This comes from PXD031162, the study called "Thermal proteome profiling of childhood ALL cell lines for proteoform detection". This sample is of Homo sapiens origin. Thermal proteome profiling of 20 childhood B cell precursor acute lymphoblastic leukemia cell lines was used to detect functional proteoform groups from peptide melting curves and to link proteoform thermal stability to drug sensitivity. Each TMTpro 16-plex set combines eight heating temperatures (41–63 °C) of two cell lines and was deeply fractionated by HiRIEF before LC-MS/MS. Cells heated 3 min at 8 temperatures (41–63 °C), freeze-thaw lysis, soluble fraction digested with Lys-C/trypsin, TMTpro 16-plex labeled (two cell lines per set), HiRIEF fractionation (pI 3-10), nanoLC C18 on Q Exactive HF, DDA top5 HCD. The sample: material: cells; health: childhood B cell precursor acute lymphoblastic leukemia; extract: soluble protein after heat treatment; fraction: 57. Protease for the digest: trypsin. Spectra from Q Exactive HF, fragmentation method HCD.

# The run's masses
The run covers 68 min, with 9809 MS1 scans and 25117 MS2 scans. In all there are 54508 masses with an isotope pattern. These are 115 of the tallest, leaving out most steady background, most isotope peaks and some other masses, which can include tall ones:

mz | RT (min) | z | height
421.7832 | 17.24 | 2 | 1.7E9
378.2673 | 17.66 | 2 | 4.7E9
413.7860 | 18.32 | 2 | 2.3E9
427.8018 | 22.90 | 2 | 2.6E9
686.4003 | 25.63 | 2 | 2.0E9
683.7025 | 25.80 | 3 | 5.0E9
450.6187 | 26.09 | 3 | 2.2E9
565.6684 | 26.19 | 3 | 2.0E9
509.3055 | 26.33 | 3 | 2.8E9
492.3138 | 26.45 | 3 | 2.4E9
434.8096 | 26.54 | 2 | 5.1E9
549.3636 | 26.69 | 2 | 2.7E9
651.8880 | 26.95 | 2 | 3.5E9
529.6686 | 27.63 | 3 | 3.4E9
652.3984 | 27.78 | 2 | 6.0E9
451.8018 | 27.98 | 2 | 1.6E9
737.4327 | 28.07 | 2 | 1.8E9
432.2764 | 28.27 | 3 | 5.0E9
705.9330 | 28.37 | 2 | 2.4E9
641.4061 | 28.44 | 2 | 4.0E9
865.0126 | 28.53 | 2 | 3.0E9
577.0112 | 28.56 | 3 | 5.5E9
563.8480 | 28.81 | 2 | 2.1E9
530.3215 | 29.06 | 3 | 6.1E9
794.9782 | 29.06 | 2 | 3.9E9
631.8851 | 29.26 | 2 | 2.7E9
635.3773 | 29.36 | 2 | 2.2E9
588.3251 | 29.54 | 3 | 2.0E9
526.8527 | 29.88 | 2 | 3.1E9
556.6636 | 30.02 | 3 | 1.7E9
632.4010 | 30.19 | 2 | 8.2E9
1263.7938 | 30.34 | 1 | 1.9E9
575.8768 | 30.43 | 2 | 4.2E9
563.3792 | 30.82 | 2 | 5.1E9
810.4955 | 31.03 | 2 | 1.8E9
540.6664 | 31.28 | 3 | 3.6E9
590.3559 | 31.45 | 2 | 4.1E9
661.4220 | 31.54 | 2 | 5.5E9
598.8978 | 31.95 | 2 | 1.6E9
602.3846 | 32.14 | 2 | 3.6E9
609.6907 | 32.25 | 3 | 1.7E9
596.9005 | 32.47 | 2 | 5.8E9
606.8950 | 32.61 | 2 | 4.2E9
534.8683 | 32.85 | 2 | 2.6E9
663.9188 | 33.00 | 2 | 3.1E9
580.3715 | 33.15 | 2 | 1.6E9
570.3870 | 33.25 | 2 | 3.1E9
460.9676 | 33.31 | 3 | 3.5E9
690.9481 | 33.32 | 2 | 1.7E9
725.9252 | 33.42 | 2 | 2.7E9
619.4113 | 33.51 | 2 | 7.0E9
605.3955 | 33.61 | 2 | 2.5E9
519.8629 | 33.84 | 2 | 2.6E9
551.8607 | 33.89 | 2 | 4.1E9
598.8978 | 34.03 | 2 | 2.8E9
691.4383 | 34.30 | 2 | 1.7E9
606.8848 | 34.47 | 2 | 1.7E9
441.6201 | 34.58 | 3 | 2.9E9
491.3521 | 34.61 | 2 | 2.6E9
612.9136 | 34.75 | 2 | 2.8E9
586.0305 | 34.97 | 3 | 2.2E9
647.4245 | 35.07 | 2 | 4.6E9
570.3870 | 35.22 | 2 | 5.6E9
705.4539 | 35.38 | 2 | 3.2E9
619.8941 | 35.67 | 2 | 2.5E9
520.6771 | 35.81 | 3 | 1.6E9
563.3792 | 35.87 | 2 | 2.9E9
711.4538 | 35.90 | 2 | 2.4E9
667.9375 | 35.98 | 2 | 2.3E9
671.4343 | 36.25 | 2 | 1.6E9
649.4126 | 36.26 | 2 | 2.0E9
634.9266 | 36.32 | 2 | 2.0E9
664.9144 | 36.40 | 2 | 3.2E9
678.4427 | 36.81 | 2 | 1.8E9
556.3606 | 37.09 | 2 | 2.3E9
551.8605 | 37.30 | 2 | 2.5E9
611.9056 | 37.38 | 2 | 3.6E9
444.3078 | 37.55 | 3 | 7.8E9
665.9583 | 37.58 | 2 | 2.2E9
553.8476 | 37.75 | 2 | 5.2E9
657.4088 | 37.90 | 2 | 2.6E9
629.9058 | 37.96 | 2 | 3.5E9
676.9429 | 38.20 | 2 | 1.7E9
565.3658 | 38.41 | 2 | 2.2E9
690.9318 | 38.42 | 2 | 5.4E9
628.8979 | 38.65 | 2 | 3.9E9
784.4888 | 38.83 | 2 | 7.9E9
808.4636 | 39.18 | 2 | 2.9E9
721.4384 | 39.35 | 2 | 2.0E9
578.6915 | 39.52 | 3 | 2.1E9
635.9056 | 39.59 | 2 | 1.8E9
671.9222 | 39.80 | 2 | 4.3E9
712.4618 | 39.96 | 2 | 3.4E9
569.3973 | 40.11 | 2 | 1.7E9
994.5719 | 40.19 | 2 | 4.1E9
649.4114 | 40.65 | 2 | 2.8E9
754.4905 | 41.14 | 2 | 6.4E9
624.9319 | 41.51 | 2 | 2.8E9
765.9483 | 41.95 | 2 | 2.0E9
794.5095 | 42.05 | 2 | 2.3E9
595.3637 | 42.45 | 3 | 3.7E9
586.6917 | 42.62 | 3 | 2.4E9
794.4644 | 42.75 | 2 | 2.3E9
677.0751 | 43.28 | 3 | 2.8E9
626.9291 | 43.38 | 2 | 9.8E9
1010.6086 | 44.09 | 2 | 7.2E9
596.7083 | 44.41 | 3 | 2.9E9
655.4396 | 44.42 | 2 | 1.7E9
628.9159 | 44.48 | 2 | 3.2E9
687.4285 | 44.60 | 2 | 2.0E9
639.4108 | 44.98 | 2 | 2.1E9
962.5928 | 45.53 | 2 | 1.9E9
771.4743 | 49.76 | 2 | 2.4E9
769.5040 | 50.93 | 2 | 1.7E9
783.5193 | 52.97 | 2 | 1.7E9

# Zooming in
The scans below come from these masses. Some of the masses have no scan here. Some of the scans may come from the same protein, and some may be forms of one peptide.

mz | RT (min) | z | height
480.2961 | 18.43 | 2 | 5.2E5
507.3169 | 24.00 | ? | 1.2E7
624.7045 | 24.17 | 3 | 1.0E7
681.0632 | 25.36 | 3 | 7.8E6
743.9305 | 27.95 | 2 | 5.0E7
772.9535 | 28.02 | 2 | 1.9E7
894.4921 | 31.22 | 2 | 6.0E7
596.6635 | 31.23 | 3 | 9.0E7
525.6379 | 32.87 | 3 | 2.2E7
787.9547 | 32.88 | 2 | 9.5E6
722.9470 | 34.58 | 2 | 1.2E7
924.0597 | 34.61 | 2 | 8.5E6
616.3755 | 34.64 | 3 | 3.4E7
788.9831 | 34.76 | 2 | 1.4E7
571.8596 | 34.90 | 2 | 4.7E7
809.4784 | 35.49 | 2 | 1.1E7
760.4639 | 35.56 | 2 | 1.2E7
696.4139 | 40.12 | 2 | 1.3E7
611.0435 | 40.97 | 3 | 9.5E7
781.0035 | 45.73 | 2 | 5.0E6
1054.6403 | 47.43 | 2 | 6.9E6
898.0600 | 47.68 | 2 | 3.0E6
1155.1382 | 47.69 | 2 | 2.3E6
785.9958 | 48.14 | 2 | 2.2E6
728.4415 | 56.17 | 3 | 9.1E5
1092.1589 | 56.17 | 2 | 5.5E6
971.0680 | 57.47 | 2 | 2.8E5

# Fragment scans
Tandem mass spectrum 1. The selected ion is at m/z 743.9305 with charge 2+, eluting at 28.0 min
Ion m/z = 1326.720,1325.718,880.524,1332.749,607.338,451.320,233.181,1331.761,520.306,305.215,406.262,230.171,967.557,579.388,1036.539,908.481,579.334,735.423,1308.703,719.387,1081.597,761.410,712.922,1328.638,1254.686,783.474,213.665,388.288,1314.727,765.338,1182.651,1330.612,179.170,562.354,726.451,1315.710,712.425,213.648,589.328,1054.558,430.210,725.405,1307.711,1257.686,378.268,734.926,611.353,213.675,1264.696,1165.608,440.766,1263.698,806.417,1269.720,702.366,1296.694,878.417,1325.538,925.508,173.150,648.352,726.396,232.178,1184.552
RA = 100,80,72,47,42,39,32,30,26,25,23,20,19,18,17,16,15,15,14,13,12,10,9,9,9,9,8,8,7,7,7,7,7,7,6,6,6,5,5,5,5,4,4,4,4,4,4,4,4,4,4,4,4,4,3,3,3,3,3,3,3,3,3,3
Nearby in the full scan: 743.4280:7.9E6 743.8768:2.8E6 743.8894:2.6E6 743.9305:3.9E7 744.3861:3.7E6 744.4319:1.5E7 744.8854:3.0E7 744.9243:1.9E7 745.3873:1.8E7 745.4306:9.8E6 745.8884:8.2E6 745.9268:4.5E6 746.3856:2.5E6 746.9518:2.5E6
Putative peptide: (tmtpro)-TNSPGFQK(tmtpro) (99%)
Labelled peaks: 451.320 is y1 +K(tmtpro) | 726.451 is y3 +FQ | 783.474 is y4 +G | 880.524 is y5 +P | 440.766 is y5^2 | 967.557 is y6 +S | 1081.597 is y7 +N | 406.262 is b1 +(tmtpro)-T | 520.306 is b2 +N | 607.338 is b3 +S | 761.410 is b5 +PG | 908.481 is b6 +F | 1036.539 is b7 +Q | 562.354 is y2-17 | 589.328 is b3-18 | 378.268 is a1 | 734.926 is precursor-18^2 | 735.423 is precursor-17^2 | 430.210 is int PGFQ | 305.215 is whole tag

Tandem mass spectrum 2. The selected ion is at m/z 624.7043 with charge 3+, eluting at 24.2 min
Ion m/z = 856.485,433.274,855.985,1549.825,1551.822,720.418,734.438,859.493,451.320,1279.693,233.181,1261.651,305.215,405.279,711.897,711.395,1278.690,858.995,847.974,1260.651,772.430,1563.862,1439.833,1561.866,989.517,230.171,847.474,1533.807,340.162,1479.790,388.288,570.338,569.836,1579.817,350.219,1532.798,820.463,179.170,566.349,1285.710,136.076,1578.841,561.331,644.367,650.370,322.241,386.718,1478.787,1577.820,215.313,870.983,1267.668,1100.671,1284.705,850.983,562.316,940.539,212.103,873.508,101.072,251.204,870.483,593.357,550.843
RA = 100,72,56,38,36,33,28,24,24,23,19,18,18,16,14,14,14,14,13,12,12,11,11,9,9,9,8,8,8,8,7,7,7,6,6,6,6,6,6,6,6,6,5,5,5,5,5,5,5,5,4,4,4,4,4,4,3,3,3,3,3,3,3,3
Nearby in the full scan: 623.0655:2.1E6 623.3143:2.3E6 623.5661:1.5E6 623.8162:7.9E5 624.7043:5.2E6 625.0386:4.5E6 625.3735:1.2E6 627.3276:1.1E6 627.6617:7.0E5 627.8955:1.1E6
Putative peptide: (tmtpro)-QPNQPLRPADK(tmtpro) (99%)
Labelled peaks: 451.320 is y1 +K(tmtpro) | 566.349 is y2 +D | 734.438 is y4 +PA | 1100.671 is y7 +PLR | 550.843 is y7^2 | 1439.833 is y10 +PNQ | 720.418 is y10^2 | 433.274 is b1 +(tmtpro)-Q | 644.367 is b3 +PN | 772.430 is b4 +Q | 569.836 is b7^2 +PLR | 711.395 is b10^2 +PAD | 873.508 is y5-17 | 405.279 is a1 | 340.162 is int PNQ | 101.072 is imm(Q) | 305.215 is whole tag | 570.338 is b7^2 13C | 711.897 is b10^2 13C

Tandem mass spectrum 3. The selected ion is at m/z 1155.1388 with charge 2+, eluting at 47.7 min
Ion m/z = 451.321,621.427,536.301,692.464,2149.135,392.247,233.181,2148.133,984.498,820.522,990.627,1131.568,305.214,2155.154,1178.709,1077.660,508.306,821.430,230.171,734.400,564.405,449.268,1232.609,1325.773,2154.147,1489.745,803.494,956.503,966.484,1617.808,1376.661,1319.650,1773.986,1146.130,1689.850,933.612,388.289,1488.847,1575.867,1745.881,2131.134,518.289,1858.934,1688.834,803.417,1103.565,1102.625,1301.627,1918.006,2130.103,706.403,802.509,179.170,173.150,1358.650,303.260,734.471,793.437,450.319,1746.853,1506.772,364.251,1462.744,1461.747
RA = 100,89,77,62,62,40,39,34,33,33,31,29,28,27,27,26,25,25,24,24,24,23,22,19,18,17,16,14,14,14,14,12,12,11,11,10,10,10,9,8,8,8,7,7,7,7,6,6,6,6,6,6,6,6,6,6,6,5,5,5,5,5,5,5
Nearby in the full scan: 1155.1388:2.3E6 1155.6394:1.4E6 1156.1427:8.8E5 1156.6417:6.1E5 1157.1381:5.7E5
Putative peptide: (tmtpro)-SGSPTSYFTSGLQAGLK(tmtpro) (99%)
Labelled peaks: 451.321 is y1 +K(tmtpro) | 564.405 is y2 +L | 621.427 is y3 +G | 692.464 is y4 +A | 820.522 is y5 +Q | 933.612 is y6 +L | 990.627 is y7 +G | 1077.660 is y8 +S | 1178.709 is y9 +T | 1325.773 is y10 +F | 1488.847 is y11 +Y | 1575.867 is y12 +S | 1773.986 is y14 +PT | 1918.006 is y16 +GS | 392.247 is b1 +(tmtpro)-S | 449.268 is b2 +G | 536.301 is b3 +S | 734.400 is b5 +PT | 821.430 is b6 +S | 984.498 is b7 +Y | 1131.568 is b8 +F | 1232.609 is b9 +T | 1319.650 is b10 +S | 1376.661 is b11 +G | 1489.745 is b12 +L | 1617.808 is b13 +Q | 1688.834 is b14 +A | 1745.881 is b15 +G | 1858.934 is b16 +L | 803.494 is y5-17 | 518.289 is b3-18 | 803.417 is b6-18 | 966.484 is b7-18 | 1301.627 is b10-18 | 1358.650 is b11-18 | 364.251 is a1 | 508.306 is a3 | 706.403 is a5 | 793.437 is a6 | 956.503 is a7 | 1103.565 is a8 | 1461.747 is a12 | 1146.130 is precursor-18^2 | 305.214 is whole tag | 1462.744 is a12 13C | 1689.850 is b14 13C

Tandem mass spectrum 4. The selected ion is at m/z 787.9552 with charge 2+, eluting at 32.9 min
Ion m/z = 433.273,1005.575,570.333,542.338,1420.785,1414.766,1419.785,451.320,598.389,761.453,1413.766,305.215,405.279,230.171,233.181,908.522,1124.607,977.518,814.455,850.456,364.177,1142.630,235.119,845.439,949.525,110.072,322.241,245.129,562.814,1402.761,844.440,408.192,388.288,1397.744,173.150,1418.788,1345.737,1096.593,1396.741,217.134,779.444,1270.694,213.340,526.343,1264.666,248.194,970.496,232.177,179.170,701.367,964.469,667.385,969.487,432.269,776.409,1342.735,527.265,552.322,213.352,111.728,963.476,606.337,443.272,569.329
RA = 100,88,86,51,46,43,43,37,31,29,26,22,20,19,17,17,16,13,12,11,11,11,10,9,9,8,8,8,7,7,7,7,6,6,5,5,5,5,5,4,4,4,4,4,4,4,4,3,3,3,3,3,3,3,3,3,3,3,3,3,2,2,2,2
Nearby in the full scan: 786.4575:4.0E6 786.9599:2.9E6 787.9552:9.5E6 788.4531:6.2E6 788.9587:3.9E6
Putative peptide: (tmtpro)-QHPFYFK(tmtpro) (99%)
Labelled peaks: 451.320 is y1 +K(tmtpro) | 598.389 is y2 +F | 761.453 is y3 +Y | 908.522 is y4 +F | 1005.575 is y5 +P | 1142.630 is y6 +H | 433.273 is b1 +(tmtpro)-Q | 570.333 is b2 +H | 667.385 is b3 +P | 814.455 is b4 +F | 977.518 is b5 +Y | 552.322 is b2-18 | 405.279 is a1 | 542.338 is a2 | 949.525 is a5 | 779.444 is precursor-17^2 | 217.134 is int PF-28 | 235.119 is int HP | 245.129 is int PF | 408.192 is int PFY | 110.072 is imm(H) | 305.215 is whole tag

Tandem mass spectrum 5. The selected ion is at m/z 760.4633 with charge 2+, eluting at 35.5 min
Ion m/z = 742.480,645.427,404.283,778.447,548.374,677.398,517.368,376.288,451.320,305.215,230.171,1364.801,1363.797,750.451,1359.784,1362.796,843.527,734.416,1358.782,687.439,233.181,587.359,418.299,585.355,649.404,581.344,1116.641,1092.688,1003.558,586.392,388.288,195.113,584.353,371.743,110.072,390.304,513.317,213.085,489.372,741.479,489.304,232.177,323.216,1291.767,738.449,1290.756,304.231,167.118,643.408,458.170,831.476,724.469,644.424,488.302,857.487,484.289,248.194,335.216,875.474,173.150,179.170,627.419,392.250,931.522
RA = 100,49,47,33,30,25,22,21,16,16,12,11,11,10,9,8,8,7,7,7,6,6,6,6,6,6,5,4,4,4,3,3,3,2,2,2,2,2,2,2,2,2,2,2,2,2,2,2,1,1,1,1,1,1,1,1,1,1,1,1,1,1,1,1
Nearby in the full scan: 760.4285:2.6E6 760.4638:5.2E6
Putative peptide: (tmtpro)-VLC(cam)TPPPK(tmtpro) (99%)
Labelled peaks: 451.320 is y1 +K(tmtpro) | 548.374 is y2 +P | 645.427 is y3 +P | 742.480 is y4 +P | 371.743 is y4^2 | 843.527 is y5 +T | 1003.558 is y6 +C(cam) | 1116.641 is y7 +L | 404.283 is b1 +(tmtpro)-V | 517.368 is b2 +L | 677.398 is b3 +C(cam) | 778.447 is b4 +T | 627.419 is y3-18 | 724.469 is y4-18 | 857.487 is b5-18 | 376.288 is a1 | 489.372 is a2 | 649.404 is a3 | 750.451 is a4 | 167.118 is int PP-28 | 195.113 is int PP | 305.215 is whole tag

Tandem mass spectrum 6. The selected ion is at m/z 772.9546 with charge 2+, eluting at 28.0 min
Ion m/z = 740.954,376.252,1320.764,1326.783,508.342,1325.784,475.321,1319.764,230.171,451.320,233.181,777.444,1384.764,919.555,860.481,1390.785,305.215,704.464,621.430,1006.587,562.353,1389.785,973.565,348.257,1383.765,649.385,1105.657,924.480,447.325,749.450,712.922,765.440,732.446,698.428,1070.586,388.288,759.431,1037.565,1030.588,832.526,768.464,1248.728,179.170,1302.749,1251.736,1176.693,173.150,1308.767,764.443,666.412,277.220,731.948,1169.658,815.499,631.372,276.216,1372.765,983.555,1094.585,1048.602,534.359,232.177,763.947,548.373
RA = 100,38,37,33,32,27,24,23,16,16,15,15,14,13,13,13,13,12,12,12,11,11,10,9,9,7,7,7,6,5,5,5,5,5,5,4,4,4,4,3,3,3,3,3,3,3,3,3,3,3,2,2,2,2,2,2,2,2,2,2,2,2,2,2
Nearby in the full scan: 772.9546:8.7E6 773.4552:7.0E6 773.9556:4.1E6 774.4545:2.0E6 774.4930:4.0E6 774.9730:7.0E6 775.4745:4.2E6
Putative peptide: (tmtpro)-AVSSQM(ox)IGK(tmtpro) (99%)
Labelled peaks: 451.320 is y1 +K(tmtpro) | 508.342 is y2 +G | 621.430 is y3 +I | 768.464 is y4 +M(ox) | 983.555 is y6 +SQ | 1070.586 is y7 +S | 1169.658 is y8 +V | 376.252 is b1 +(tmtpro)-A | 475.321 is b2 +V | 562.353 is b3 +S | 649.385 is b4 +S | 777.444 is b5 +Q | 924.480 is b6 +M(ox) | 1037.565 is b7 +I | 1094.585 is b8 +G | 704.464 is y4-64 | 832.526 is y5-64 | 919.555 is y6-64 | 1006.587 is y7-64 | 1105.657 is y8-64 | 631.372 is b4-18 | 759.431 is b5-18 | 860.481 is b6-64 | 973.565 is b7-64 | 1030.588 is b8-64 | 348.257 is a1 | 447.325 is a2 | 534.359 is a3 | 749.450 is a5 | 740.954 is precursor-64^2 | 763.947 is precursor-18^2 | 764.443 is precursor-17^2 | 305.215 is whole tag

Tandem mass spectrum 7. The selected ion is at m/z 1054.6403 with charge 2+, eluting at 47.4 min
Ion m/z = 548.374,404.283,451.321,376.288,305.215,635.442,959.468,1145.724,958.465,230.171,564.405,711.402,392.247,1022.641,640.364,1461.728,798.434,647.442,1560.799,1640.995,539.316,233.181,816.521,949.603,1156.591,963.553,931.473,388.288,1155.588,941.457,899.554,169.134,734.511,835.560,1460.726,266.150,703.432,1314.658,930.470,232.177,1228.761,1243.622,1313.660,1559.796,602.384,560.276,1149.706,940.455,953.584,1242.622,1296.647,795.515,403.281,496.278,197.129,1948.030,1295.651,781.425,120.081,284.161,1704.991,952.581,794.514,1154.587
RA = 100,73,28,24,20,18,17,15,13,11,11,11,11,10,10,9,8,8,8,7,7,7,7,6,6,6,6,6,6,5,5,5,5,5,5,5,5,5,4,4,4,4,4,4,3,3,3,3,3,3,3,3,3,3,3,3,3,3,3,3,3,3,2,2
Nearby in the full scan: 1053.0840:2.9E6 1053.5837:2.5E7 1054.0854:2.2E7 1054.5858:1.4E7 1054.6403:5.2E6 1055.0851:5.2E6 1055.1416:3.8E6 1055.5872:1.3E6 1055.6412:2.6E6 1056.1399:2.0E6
Putative peptide: (tmtpro)-VPTTLM(ox)PVNTVALK(tmtpro) (99%)
Labelled peaks: 451.321 is y1 +K(tmtpro) | 564.405 is y2 +L | 635.442 is y3 +A | 734.511 is y4 +V | 835.560 is y5 +T | 949.603 is y6 +N | 1145.724 is y8 +PV | 1704.991 is y13 | 404.283 is b1 +(tmtpro)-V | 602.384 is b3 +PT | 703.432 is b4 +T | 816.521 is b5 +L | 963.553 is b6 +M(ox) | 1228.761 is y9-64 | 1640.995 is y13-64 | 899.554 is b6-64 | 376.288 is a1 | 1022.641 is precursor-64^2 | 560.276 is int PTTLM(ox) | 305.215 is whole tag

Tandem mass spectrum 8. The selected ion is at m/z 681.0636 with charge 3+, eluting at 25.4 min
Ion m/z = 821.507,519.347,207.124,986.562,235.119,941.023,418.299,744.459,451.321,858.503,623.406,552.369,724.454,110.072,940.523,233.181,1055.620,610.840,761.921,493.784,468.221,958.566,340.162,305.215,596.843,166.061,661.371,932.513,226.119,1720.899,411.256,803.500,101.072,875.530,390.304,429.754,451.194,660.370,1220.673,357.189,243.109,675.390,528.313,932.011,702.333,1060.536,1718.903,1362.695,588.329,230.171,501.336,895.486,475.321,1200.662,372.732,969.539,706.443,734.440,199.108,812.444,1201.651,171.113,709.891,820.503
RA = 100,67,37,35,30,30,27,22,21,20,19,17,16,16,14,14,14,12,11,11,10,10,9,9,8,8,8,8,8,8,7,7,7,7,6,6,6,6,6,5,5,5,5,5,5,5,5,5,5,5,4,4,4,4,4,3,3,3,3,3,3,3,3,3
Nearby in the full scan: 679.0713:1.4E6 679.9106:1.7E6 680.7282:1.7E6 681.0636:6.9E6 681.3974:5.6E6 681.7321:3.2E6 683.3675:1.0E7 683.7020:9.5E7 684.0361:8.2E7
Putative peptide: (tmtpro)-LTPQNQPHPTATK(tmtpro) (99%)
Labelled peaks: 451.321 is y1 +K(tmtpro) | 552.369 is y2 +T | 623.406 is y3 +A | 724.454 is y4 +T | 821.507 is y5 +P | 411.256 is y5^2 | 958.566 is y6 +H | 1055.620 is y7 +P | 528.313 is y7^2 | 761.921 is y11^2 | 812.444 is y12^2 +T | 418.299 is b1 +(tmtpro)-L | 519.347 is b2 +T | 744.459 is b4 +PQ | 858.503 is b5 +N | 986.562 is b6 +Q | 1220.673 is b8 +PH | 610.840 is b8^2 | 709.891 is b10^2 +PT | 706.443 is y4-18 | 803.500 is y5-18 | 501.336 is b2-18 | 969.539 is b6-17 | 390.304 is a1 | 675.390 is precursor-17^3 | 171.113 is int TP-28 | 199.108 is int TP | 207.124 is int PH-28 | 226.119 is int PQ | 235.119 is int PH | 243.109 is int QN | 340.162 is int PQN | 468.221 is int PQNQ | 702.333 is int PQNQPH | 101.072 is imm(Q) | 110.072 is imm(H) | 305.215 is whole tag

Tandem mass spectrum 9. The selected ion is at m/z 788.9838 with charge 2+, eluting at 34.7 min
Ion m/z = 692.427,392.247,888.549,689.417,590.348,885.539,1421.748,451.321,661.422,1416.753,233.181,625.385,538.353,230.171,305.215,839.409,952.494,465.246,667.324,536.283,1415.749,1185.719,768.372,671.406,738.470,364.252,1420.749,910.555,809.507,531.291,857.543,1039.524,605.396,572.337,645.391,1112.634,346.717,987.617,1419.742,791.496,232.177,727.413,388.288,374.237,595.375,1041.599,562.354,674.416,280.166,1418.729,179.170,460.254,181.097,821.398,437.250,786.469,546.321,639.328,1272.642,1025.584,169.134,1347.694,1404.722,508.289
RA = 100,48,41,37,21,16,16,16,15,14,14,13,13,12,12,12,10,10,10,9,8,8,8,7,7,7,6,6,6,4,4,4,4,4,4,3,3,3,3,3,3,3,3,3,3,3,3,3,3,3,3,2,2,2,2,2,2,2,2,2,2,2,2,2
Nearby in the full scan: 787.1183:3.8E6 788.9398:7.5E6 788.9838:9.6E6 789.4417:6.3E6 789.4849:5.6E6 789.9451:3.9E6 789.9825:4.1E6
Putative peptide: (tmtpro)-SPTVPVPGSK(tmtpro) (99%)
Labelled peaks: 451.321 is y1 +K(tmtpro) | 538.353 is y2 +S | 595.375 is y3 +G | 692.427 is y4 +P | 791.496 is y5 +V | 888.549 is y6 +P | 987.617 is y7 +V | 1185.719 is y9 +PT | 392.247 is b1 +(tmtpro)-S | 590.348 is b3 +PT | 689.417 is b4 +V | 786.469 is b5 +P | 885.539 is b6 +V | 674.416 is y4-18 | 572.337 is b3-18 | 671.406 is b4-18 | 364.252 is a1 | 562.354 is a3 | 661.422 is a4 | 857.543 is a6 | 305.215 is whole tag

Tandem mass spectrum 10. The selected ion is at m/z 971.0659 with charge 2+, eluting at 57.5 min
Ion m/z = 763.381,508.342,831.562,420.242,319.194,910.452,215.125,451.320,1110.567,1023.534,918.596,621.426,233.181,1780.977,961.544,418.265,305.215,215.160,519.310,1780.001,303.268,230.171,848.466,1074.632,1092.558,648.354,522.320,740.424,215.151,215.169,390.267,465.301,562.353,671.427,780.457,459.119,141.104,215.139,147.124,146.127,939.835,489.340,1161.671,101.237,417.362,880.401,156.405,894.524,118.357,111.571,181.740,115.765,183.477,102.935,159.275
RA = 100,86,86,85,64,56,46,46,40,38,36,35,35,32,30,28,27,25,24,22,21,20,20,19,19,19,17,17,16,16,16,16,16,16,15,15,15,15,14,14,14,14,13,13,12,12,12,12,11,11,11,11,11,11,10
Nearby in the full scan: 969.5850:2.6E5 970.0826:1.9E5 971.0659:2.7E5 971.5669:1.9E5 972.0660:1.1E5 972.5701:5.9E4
Putative peptide: (tmtpro)-DVEDFLSPLLGK(tmtpro) (99%)
Labelled peaks: 451.320 is y1 +K(tmtpro) | 508.342 is y2 +G | 621.426 is y3 +L | 831.562 is y5 +PL | 918.596 is y6 +S | 420.242 is b1 +(tmtpro)-D | 519.310 is b2 +V | 648.354 is b3 +E | 763.381 is b4 +D | 910.452 is b5 +F | 1023.534 is b6 +L | 1110.567 is b7 +S | 1092.558 is b7-18 | 305.215 is whole tag

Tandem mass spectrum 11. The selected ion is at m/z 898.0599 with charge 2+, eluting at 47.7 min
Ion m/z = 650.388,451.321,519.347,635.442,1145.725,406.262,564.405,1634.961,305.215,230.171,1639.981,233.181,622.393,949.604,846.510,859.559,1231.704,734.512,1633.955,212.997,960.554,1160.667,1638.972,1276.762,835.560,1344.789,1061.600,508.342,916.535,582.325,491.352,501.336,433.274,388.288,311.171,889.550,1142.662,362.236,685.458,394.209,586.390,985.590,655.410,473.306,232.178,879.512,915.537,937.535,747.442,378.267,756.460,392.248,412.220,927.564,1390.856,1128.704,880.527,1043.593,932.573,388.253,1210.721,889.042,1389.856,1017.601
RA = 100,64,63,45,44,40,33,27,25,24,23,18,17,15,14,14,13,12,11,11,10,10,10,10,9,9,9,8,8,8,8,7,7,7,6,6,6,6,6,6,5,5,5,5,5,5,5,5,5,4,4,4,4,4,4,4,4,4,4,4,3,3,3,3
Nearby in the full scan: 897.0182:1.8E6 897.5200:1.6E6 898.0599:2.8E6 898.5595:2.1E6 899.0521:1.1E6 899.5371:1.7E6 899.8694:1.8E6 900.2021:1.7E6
Against scan 7, this peptide measures about 313.16 Da lighter. Recurring here: scan 7's y1, y2, y3, y4, y5, y6 and y8. Shifted by that mass: scan 7's b6 to 650.388 (b3 here).
Putative peptide: (tmtpro)-TLMPVNTVALK(tmtpro) (99%)
Labelled peaks: 451.321 is y1 +K(tmtpro) | 564.405 is y2 +L | 635.442 is y3 +A | 734.512 is y4 +V | 835.560 is y5 +T | 949.604 is y6 +N | 1145.725 is y8 +PV | 1276.762 is y9 +M | 1389.856 is y10 +L | 406.262 is b1 +(tmtpro)-T | 519.347 is b2 +L | 650.388 is b3 +M | 747.442 is b4 +P | 846.510 is b5 +V | 960.554 is b6 +N | 1061.600 is b7 +T | 1160.667 is b8 +V | 1231.704 is b9 +A | 1344.789 is b10 +L | 932.573 is y6-17 | 1128.704 is y8-17 | 501.336 is b2-18 | 1043.593 is b7-18 | 1142.662 is b8-18 | 378.267 is a1 | 491.352 is a2 | 622.393 is a3 | 889.042 is precursor-18^2 | 889.550 is precursor-17^2 | 311.171 is int PVN | 412.220 is int PVNT | 582.325 is int PVNTVA | 305.215 is whole tag | 1390.856 is y10 13C

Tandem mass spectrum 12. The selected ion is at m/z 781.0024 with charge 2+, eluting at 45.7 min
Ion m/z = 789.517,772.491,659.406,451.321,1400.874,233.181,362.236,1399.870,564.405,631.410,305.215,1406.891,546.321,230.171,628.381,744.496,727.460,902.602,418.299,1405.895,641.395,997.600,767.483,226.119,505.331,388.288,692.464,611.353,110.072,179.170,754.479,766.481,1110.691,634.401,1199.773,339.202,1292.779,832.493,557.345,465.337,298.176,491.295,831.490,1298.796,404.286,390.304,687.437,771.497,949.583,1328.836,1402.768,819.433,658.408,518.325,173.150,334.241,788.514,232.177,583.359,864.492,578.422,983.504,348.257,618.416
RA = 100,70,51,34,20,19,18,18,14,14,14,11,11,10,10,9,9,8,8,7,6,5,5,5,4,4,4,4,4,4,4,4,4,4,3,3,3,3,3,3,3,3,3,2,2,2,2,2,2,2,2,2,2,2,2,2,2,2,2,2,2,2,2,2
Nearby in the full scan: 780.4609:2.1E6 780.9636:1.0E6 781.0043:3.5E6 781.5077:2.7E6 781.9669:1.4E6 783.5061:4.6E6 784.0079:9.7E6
Putative peptide: (tmtpro)-GPSLIPQIK(tmtpro) (99%)
Labelled peaks: 451.321 is y1 +K(tmtpro) | 564.405 is y2 +I | 692.464 is y3 +Q | 789.517 is y4 +P | 902.602 is y5 +I | 1199.773 is y8 +PSL | 362.236 is b1 +(tmtpro)-G | 546.321 is b3 +PS | 659.406 is b4 +L | 772.491 is b5 +I | 997.600 is b7 +PQ | 1110.691 is b8 +I | 641.395 is b4-18 | 754.479 is b5-18 | 334.241 is a1 | 518.325 is a3 | 631.410 is a4 | 744.496 is a5 | 226.119 is int PQ | 298.176 is int PSL | 339.202 is int IPQ | 305.215 is whole tag

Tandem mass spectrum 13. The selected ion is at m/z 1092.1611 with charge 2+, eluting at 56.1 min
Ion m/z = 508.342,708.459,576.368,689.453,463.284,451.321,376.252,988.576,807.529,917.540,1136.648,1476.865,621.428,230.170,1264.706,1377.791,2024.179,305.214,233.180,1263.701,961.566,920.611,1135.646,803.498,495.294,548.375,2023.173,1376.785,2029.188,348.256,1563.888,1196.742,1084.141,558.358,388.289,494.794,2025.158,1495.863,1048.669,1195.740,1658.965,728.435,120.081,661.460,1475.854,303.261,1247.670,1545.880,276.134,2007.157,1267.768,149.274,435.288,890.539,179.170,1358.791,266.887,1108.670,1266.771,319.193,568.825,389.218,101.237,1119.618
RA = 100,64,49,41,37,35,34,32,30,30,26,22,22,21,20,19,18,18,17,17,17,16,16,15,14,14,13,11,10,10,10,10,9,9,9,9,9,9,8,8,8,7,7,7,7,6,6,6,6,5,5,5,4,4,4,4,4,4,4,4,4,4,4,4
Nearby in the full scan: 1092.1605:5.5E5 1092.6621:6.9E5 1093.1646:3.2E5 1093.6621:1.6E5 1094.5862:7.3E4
Putative peptide: (tmtpro)-ASLINNAFQLVSIGK(tmtpro) (99%)
Labelled peaks: 451.321 is y1 +K(tmtpro) | 508.342 is y2 +G | 621.428 is y3 +I | 708.459 is y4 +S | 807.529 is y5 +V | 920.611 is y6 +L | 1048.669 is y7 +Q | 1195.740 is y8 +F | 1266.771 is y9 +A | 376.252 is b1 +(tmtpro)-A | 463.284 is b2 +S | 576.368 is b3 +L | 689.453 is b4 +I | 803.498 is b5 +N | 917.540 is b6 +N | 988.576 is b7 +A | 1135.646 is b8 +F | 1263.701 is b9 +Q | 1376.785 is b10 +L | 1475.854 is b11 +V | 1476.865 is y11-18 | 558.358 is b3-18 | 348.256 is a1 | 435.288 is a2 | 548.375 is a3 | 661.460 is a4 | 276.134 is int FQ | 389.218 is int FQL | 120.081 is imm(F) | 305.214 is whole tag | 1196.742 is y8 13C | 1264.706 is b9 13C | 1267.768 is y9 13C

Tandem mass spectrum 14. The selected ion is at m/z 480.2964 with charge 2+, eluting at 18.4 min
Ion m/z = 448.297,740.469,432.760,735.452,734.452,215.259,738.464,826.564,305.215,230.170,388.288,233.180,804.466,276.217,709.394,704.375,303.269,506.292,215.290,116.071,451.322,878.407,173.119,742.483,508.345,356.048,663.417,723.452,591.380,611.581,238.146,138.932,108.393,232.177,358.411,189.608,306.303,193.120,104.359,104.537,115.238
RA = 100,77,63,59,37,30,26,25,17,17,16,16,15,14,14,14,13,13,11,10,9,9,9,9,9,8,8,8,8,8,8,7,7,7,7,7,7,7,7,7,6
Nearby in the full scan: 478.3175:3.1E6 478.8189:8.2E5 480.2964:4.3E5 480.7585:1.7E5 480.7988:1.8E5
Putative peptide: no peptide assigned

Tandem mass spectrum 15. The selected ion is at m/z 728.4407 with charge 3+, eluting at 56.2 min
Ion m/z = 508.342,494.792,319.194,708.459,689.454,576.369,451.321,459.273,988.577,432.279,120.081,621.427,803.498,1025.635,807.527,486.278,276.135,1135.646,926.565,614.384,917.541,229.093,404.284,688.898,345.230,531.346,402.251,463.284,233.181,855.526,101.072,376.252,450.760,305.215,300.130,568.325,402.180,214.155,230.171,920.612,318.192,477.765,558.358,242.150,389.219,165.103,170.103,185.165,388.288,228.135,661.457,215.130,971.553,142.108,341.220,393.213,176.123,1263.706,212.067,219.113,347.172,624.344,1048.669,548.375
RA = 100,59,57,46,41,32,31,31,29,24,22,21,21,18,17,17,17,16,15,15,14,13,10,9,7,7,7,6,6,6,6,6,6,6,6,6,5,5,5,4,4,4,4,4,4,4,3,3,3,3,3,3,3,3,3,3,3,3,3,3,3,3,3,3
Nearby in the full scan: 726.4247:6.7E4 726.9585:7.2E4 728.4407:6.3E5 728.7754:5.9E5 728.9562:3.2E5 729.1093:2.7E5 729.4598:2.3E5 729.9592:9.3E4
Same neutral mass as scan 13, at another charge and at about the same time. The peaks in common include that scan's b9, y1, y2, y3, y4, y5, y6 and y7.
Putative peptide: (tmtpro)-ASLINNAFQLVSIGK(tmtpro) (99%)
Labelled peaks: 451.321 is y1 +K(tmtpro) | 508.342 is y2 +G | 621.427 is y3 +I | 708.459 is y4 +S | 807.527 is y5 +V | 920.612 is y6 +L | 1048.669 is y7 +Q | 376.252 is b1 +(tmtpro)-A | 463.284 is b2 +S | 576.369 is b3 +L | 689.454 is b4 +I | 803.498 is b5 +N | 917.541 is b6 +N | 988.577 is b7 +A | 1135.646 is b8 +F | 1263.706 is b9 +Q | 558.358 is b3-18 | 971.553 is b7-17 | 548.375 is a3 | 661.457 is a4 | 214.155 is int QL-28 | 219.113 is int AF | 228.135 is int IN | 229.093 is int NN | 242.150 is int QL | 276.135 is int FQ | 300.130 is int NNA | 341.220 is int LIN | 347.172 is int AFQ | 389.219 is int FQL | 101.072 is imm(Q) | 120.081 is imm(F) | 305.215 is whole tag

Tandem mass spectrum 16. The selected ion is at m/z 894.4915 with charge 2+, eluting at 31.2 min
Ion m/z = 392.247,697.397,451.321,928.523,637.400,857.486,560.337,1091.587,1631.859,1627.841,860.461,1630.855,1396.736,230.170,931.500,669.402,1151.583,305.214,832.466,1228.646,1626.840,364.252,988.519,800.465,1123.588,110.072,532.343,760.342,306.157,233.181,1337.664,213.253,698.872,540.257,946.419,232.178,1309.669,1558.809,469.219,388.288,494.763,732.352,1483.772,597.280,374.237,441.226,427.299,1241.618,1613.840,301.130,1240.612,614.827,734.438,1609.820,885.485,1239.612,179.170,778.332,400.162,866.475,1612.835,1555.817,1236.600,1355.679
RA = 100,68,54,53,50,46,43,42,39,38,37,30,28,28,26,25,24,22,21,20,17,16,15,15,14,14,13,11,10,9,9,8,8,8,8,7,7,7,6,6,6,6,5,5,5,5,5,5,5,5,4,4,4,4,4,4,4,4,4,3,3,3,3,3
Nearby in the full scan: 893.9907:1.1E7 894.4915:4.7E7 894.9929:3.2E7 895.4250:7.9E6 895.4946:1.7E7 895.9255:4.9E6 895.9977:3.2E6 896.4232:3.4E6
Putative peptide: (tmtpro)-SPAHYAGYWK(tmtpro) (99%)
Labelled peaks: 451.321 is y1 +K(tmtpro) | 637.400 is y2 +W | 800.465 is y3 +Y | 857.486 is y4 +G | 928.523 is y5 +A | 1091.587 is y6 +Y | 1228.646 is y7 +H | 614.827 is y7^2 | 1396.736 is y9 +PA | 698.872 is y9^2 | 392.247 is b1 +(tmtpro)-S | 560.337 is b3 +PA | 697.397 is b4 +H | 860.461 is b5 +Y | 931.500 is b6 +A | 988.519 is b7 +G | 494.763 is b7^2 | 1151.583 is b8 +Y | 1337.664 is b9 +W | 364.252 is a1 | 532.343 is a3 | 669.402 is a4 | 832.466 is a5 | 1123.588 is a8 | 1309.669 is a9 | 885.485 is precursor-18^2 | 301.130 is int HY | 306.157 is int PAH | 469.219 is int PAHY | 540.257 is int PAHYA | 597.280 is int PAHYAG | 110.072 is imm(H) | 305.214 is whole tag

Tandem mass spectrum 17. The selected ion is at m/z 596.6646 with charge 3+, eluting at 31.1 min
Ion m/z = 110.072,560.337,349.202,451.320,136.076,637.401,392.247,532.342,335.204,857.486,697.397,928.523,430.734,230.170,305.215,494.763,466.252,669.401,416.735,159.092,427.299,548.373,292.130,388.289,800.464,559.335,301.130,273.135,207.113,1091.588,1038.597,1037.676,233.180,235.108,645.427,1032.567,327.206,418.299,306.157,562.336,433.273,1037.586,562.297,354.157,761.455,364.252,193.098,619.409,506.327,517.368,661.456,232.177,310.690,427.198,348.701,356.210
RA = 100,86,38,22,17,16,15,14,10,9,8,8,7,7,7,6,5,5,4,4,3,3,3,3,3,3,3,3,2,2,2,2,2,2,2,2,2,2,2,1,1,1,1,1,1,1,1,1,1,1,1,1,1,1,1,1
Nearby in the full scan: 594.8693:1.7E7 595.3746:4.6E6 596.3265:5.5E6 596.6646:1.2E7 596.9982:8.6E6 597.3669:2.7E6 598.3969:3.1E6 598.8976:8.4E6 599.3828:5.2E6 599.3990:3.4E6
The same neutral mass as scan 16, at another charge and at about the same time. Shared peaks include that scan's b4, b7^2, y1, y2, y3, y4, y5 and y6.
Putative peptide: (tmtpro)-SPAHYAGYWK(tmtpro) (99%)
Labelled peaks: 451.320 is y1 +K(tmtpro) | 637.401 is y2 +W | 800.464 is y3 +Y | 857.486 is y4 +G | 928.523 is y5 +A | 1091.588 is y6 +Y | 392.247 is b1 +(tmtpro)-S | 560.337 is b3 +PA | 697.397 is b4 +H | 349.202 is b4^2 | 430.734 is b5^2 +Y | 466.252 is b6^2 +A | 494.763 is b7^2 +G | 310.690 is y2-17^2 | 364.252 is a1 | 532.342 is a3 | 669.401 is a4 | 207.113 is int YA-28 | 235.108 is int YA | 273.135 is int HY-28 | 292.130 is int YAG | 301.130 is int HY | 306.157 is int PAH | 110.072 is imm(H) | 136.076 is imm(Y) | 159.092 is imm(W) | 305.215 is whole tag

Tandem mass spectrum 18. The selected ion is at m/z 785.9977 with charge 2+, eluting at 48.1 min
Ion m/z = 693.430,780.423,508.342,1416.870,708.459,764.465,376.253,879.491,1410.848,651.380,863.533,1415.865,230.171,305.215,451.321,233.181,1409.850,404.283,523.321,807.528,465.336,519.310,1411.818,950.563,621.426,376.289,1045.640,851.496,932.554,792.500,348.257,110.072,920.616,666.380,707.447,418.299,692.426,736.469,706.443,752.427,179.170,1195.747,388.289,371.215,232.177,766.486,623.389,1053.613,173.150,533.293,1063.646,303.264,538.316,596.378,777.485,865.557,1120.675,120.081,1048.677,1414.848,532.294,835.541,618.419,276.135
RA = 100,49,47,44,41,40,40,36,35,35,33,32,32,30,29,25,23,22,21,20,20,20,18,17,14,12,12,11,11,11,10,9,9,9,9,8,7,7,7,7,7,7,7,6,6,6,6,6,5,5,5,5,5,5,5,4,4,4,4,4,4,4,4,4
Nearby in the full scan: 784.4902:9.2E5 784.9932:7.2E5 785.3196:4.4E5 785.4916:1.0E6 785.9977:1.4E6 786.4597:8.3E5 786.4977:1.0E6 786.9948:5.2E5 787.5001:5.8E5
Relative to scan 15, this peptide measures about 612.32 Da lighter. Recurring here: scan 15's b1, y1, y2, y3, y4, y5, y6 and y7. Shifted by that mass: scan 15's b8 to 523.321 (b2 here), b9 to 651.380 (b3 here).
Putative peptide: (tmtpro)-AFQLVSIGK(tmtpro) (99%)
Labelled peaks: 451.321 is y1 +K(tmtpro) | 508.342 is y2 +G | 621.426 is y3 +I | 708.459 is y4 +S | 807.528 is y5 +V | 920.616 is y6 +L | 1048.677 is y7 +Q | 1195.747 is y8 +F | 376.253 is b1 +(tmtpro)-A | 523.321 is b2 +F | 651.380 is b3 +Q | 764.465 is b4 +L | 863.533 is b5 +V | 950.563 is b6 +S | 1063.646 is b7 +I | 1120.675 is b8 +G | 932.554 is b6-18 | 1045.640 is b7-18 | 348.257 is a1 | 623.389 is a3 | 736.469 is a4 | 835.541 is a5 | 777.485 is precursor-17^2 | 120.081 is imm(F) | 305.215 is whole tag

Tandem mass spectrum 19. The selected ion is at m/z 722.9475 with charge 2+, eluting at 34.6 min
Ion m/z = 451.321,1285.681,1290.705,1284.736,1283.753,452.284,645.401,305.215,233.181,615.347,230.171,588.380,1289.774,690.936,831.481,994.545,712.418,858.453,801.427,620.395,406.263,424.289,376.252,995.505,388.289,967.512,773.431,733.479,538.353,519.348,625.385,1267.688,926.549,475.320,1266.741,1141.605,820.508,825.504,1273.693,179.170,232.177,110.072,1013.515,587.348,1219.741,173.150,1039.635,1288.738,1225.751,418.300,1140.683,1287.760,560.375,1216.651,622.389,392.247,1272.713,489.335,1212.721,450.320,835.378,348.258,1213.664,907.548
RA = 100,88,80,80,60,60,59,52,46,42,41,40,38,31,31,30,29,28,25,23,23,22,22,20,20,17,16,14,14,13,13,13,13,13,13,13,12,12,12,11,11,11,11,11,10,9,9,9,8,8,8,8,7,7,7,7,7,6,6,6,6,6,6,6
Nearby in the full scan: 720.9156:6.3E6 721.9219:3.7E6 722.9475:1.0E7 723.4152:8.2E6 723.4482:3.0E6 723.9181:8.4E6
Putative peptide: (tmtpro)-TLTLSSSK(tmtpro) (99%)
Labelled peaks: 451.321 is y1 +K(tmtpro) | 538.353 is y2 +S | 625.385 is y3 +S | 712.418 is y4 +S | 825.504 is y5 +L | 926.549 is y6 +T | 1039.635 is y7 +L | 406.263 is b1 +(tmtpro)-T | 519.348 is b2 +L | 620.395 is b3 +T | 733.479 is b4 +L | 820.508 is b5 +S | 907.548 is b6 +S | 305.215 is whole tag

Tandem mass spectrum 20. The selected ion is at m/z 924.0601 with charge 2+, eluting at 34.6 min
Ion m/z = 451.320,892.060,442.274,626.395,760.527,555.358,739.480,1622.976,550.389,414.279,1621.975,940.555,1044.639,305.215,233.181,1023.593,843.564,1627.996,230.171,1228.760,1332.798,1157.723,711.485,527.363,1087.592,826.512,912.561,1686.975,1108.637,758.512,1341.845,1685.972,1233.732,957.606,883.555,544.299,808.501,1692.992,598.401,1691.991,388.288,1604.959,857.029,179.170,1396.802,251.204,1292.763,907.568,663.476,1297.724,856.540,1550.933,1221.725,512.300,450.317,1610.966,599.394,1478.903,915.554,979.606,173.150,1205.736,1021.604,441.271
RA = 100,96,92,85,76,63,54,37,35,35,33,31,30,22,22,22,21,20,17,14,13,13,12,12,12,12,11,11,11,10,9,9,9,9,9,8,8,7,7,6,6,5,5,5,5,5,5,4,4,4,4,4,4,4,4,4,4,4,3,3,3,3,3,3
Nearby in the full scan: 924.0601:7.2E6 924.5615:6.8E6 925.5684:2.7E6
Putative peptide: (tmtpro)-HLAISNM(ox)PLVK(tmtpro) (99%)
Labelled peaks: 451.320 is y1 +K(tmtpro) | 550.389 is y2 +V | 663.476 is y3 +L | 760.527 is y4 +P | 907.568 is y5 +M(ox) | 1021.604 is y6 +N | 1108.637 is y7 +S | 1221.725 is y8 +I | 1292.763 is y9 +A | 442.274 is b1 +(tmtpro)-H | 555.358 is b2 +L | 626.395 is b3 +A | 739.480 is b4 +I | 826.512 is b5 +S | 940.555 is b6 +N | 1087.592 is b7 +M(ox) | 544.299 is b7^2 | 1297.724 is b9 +PL | 1396.802 is b10 +V | 843.564 is y5-64 | 957.606 is y6-64 | 1044.639 is y7-64 | 1157.723 is y8-64 | 1228.760 is y9-64 | 1341.845 is y10-64 | 808.501 is b5-18 | 1023.593 is b7-64 | 1233.732 is b9-64 | 1332.798 is b10-64 | 414.279 is a1 | 527.363 is a2 | 598.401 is a3 | 711.485 is a4 | 912.561 is a6 | 892.060 is precursor-64^2 | 305.215 is whole tag

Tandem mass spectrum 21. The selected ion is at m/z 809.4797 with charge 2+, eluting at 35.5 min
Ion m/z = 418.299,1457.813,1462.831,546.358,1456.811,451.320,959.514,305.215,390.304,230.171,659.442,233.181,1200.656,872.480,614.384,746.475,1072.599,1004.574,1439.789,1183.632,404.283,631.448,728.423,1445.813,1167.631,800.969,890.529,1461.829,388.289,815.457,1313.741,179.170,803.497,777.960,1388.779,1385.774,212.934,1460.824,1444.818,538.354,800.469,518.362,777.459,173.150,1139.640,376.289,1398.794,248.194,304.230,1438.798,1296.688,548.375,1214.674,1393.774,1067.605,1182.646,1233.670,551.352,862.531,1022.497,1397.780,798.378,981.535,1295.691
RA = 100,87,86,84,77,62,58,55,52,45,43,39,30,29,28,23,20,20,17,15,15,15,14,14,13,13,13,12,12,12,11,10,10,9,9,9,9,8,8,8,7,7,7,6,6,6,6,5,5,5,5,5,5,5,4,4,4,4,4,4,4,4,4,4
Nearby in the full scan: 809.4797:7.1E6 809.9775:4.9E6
Putative peptide: (tmtpro)-IQISGSNYK(tmtpro) (99%)
Labelled peaks: 451.320 is y1 +K(tmtpro) | 614.384 is y2 +Y | 728.423 is y3 +N | 815.457 is y4 +S | 872.480 is y5 +G | 959.514 is y6 +S | 1072.599 is y7 +I | 1200.656 is y8 +Q | 418.299 is b1 +(tmtpro)-I | 546.358 is b2 +Q | 659.442 is b3 +I | 746.475 is b4 +S | 803.497 is b5 +G | 890.529 is b6 +S | 1004.574 is b7 +N | 1167.631 is b8 +Y | 1182.646 is y8-18 | 1183.632 is y8-17 | 390.304 is a1 | 518.362 is a2 | 631.448 is a3 | 862.531 is a6 | 1139.640 is a8 | 800.469 is precursor-18^2 | 800.969 is precursor-17^2 | 305.215 is whole tag

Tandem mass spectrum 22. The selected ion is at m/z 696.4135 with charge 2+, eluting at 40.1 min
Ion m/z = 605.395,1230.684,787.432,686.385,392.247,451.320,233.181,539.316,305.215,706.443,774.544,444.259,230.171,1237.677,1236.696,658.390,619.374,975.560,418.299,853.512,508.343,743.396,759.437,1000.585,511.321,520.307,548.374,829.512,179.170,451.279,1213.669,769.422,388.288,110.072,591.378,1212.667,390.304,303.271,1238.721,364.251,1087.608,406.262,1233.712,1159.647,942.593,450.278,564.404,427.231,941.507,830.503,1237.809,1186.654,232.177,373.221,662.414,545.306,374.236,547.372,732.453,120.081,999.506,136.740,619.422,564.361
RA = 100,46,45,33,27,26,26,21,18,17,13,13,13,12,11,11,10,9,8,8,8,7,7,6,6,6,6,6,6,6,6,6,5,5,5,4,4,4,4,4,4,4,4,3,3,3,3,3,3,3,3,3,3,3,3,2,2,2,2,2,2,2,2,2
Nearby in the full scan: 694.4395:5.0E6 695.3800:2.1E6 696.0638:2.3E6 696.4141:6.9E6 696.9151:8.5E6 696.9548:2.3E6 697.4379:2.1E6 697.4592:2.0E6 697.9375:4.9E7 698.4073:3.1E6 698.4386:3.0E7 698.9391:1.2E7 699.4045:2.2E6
Putative peptide: (tmtpro)-SFFTPGK(tmtpro) (99%)
Labelled peaks: 451.320 is y1 +K(tmtpro) | 508.343 is y2 +G | 605.395 is y3 +P | 706.443 is y4 +T | 853.512 is y5 +F | 1000.585 is y6 +F | 392.247 is b1 +(tmtpro)-S | 539.316 is b2 +F | 686.385 is b3 +F | 787.432 is b4 +T | 941.507 is b6 +PG | 769.422 is b4-18 | 364.251 is a1 | 511.321 is a2 | 658.390 is a3 | 759.437 is a4 | 120.081 is imm(F) | 305.215 is whole tag

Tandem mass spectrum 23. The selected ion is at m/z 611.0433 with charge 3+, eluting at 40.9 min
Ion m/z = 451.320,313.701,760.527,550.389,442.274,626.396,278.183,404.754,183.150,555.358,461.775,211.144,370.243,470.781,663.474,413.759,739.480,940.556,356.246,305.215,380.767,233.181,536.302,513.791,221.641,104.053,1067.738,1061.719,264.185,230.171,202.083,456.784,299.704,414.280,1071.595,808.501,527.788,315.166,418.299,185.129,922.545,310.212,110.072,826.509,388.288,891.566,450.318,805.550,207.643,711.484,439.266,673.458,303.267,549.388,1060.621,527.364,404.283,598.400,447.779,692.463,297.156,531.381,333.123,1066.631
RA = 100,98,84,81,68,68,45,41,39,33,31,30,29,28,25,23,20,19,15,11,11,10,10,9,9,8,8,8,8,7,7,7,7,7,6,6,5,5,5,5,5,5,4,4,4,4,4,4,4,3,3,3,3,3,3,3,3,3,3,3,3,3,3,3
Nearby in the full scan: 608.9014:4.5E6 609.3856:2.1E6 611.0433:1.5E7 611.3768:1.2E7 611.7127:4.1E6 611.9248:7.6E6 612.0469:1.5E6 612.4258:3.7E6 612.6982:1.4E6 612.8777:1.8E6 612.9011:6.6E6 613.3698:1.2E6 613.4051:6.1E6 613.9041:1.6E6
Relative to scan 20, this peptide measures about 16.00 Da lighter. Shared peaks include scan 20's b3, b4, b5, b6, y1, y2, y3 and y4. Shifted by that mass, divided by the ion's charge: that scan's b7 to 1071.595, b7^2 to 536.302, y5 to 891.566.
Putative peptide: (tmtpro)-HLAISNMPLVK(tmtpro) (99%)
Labelled peaks: 451.320 is y1 +K(tmtpro) | 550.389 is y2 +V | 663.474 is y3 +L | 760.527 is y4 +P | 380.767 is y4^2 | 891.566 is y5 +M | 442.274 is b1 +(tmtpro)-H | 221.641 is b1^2 | 555.358 is b2 +L | 278.183 is b2^2 | 626.396 is b3 +A | 313.701 is b3^2 | 739.480 is b4 +I | 370.243 is b4^2 | 826.509 is b5 +S | 413.759 is b5^2 | 940.556 is b6 +N | 470.781 is b6^2 | 1071.595 is b7 +M | 536.302 is b7^2 | 808.501 is b5-18 | 404.754 is b5-18^2 | 922.545 is b6-18 | 461.775 is b6-18^2 | 527.788 is b7-17^2 | 414.280 is a1 | 527.364 is a2 | 598.400 is a3 | 711.484 is a4 | 183.150 is int PL-28 | 185.129 is int LA | 202.083 is int SN | 211.144 is int PL | 297.156 is int ISN-18 | 310.212 is int PLV | 315.166 is int ISN | 333.123 is int SNM | 104.053 is imm(M) | 110.072 is imm(H) | 305.215 is whole tag

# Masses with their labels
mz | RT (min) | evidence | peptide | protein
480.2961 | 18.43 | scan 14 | unknown | -
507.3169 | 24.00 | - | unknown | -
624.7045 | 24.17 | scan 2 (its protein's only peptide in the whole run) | (tmtpro)-QPNQPLRPADK(tmtpro) | RBM6 (rests on one peptide)
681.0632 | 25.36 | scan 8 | (tmtpro)-LTPQNQPHPTATK(tmtpro) | CAMSAP1
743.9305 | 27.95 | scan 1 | (tmtpro)-TNSPGFQK(tmtpro) | RBM26
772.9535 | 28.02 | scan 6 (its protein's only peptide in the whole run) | (tmtpro)-AVSSQM(ox)IGK(tmtpro) | SUCLA2 (rests on one peptide)
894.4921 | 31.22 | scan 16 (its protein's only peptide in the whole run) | (tmtpro)-SPAHYAGYWK(tmtpro) | ECI1 (rests on one peptide)
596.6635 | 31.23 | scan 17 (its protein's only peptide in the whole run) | (tmtpro)-SPAHYAGYWK(tmtpro) | ECI1 (rests on one peptide)
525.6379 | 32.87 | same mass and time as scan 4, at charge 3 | (tmtpro)-QHPFYFK(tmtpro) | NAA15
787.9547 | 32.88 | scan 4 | (tmtpro)-QHPFYFK(tmtpro) | NAA15
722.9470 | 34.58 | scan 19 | (tmtpro)-TLTLSSSK(tmtpro) | CAMSAP1
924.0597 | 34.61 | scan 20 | (tmtpro)-HLAISNM(ox)PLVK(tmtpro) | ERAP1
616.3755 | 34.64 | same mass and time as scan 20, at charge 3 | (tmtpro)-HLAISNM(ox)PLVK(tmtpro) | ERAP1
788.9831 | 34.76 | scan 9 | (tmtpro)-SPTVPVPGSK(tmtpro) | CAMSAP1
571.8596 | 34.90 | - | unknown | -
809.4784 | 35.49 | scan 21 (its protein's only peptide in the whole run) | (tmtpro)-IQISGSNYK(tmtpro) | XIAP (rests on one peptide)
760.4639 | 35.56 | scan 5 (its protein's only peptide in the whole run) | (tmtpro)-VLC(cam)TPPPK(tmtpro) | CD46 (rests on one peptide)
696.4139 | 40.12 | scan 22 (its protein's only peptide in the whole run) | (tmtpro)-SFFTPGK(tmtpro) | PDS5B (rests on one peptide)
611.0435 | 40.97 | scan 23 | (tmtpro)-HLAISNMPLVK(tmtpro) | ERAP1
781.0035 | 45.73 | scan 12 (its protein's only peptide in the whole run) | (tmtpro)-GPSLIPQIK(tmtpro) | EPC2 (rests on one peptide)
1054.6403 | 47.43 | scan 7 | (tmtpro)-VPTTLM(ox)PVNTVALK(tmtpro) | MAVS
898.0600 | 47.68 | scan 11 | (tmtpro)-TLMPVNTVALK(tmtpro) | MAVS
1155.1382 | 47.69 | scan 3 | (tmtpro)-SGSPTSYFTSGLQAGLK(tmtpro) | RAVER1 (or a close relative)
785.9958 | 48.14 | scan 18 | (tmtpro)-AFQLVSIGK(tmtpro) | ERAP1
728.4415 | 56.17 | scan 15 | (tmtpro)-ASLINNAFQLVSIGK(tmtpro) | ERAP1
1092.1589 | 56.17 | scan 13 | (tmtpro)-ASLINNAFQLVSIGK(tmtpro) | ERAP1
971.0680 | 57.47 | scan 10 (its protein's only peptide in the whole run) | (tmtpro)-DVEDFLSPLLGK(tmtpro) | MRPL49 (rests on one peptide)

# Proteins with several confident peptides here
- Scans 7 and 11: 2 peptides of Mitochondrial antiviral-signaling protein (MAVS, Q7Z434). These scans cover residues 298-311 of its 540 residues.
- Scans 8, 9 and 19: 3 peptides of Calmodulin-regulated spectrin-associated protein 1 (CAMSAP1, Q5T5Y3). These scans cover residues 511-523, 1052-1061 and 1179-1186 of its 1602 residues.
- Scans 13, 15, 18, 20 and 23: 3 peptides of Endoplasmic reticulum aminopeptidase 1 (ERAP1, Q9NZ08). These scans cover residues 213-223 and 637-651 of its 941 residues.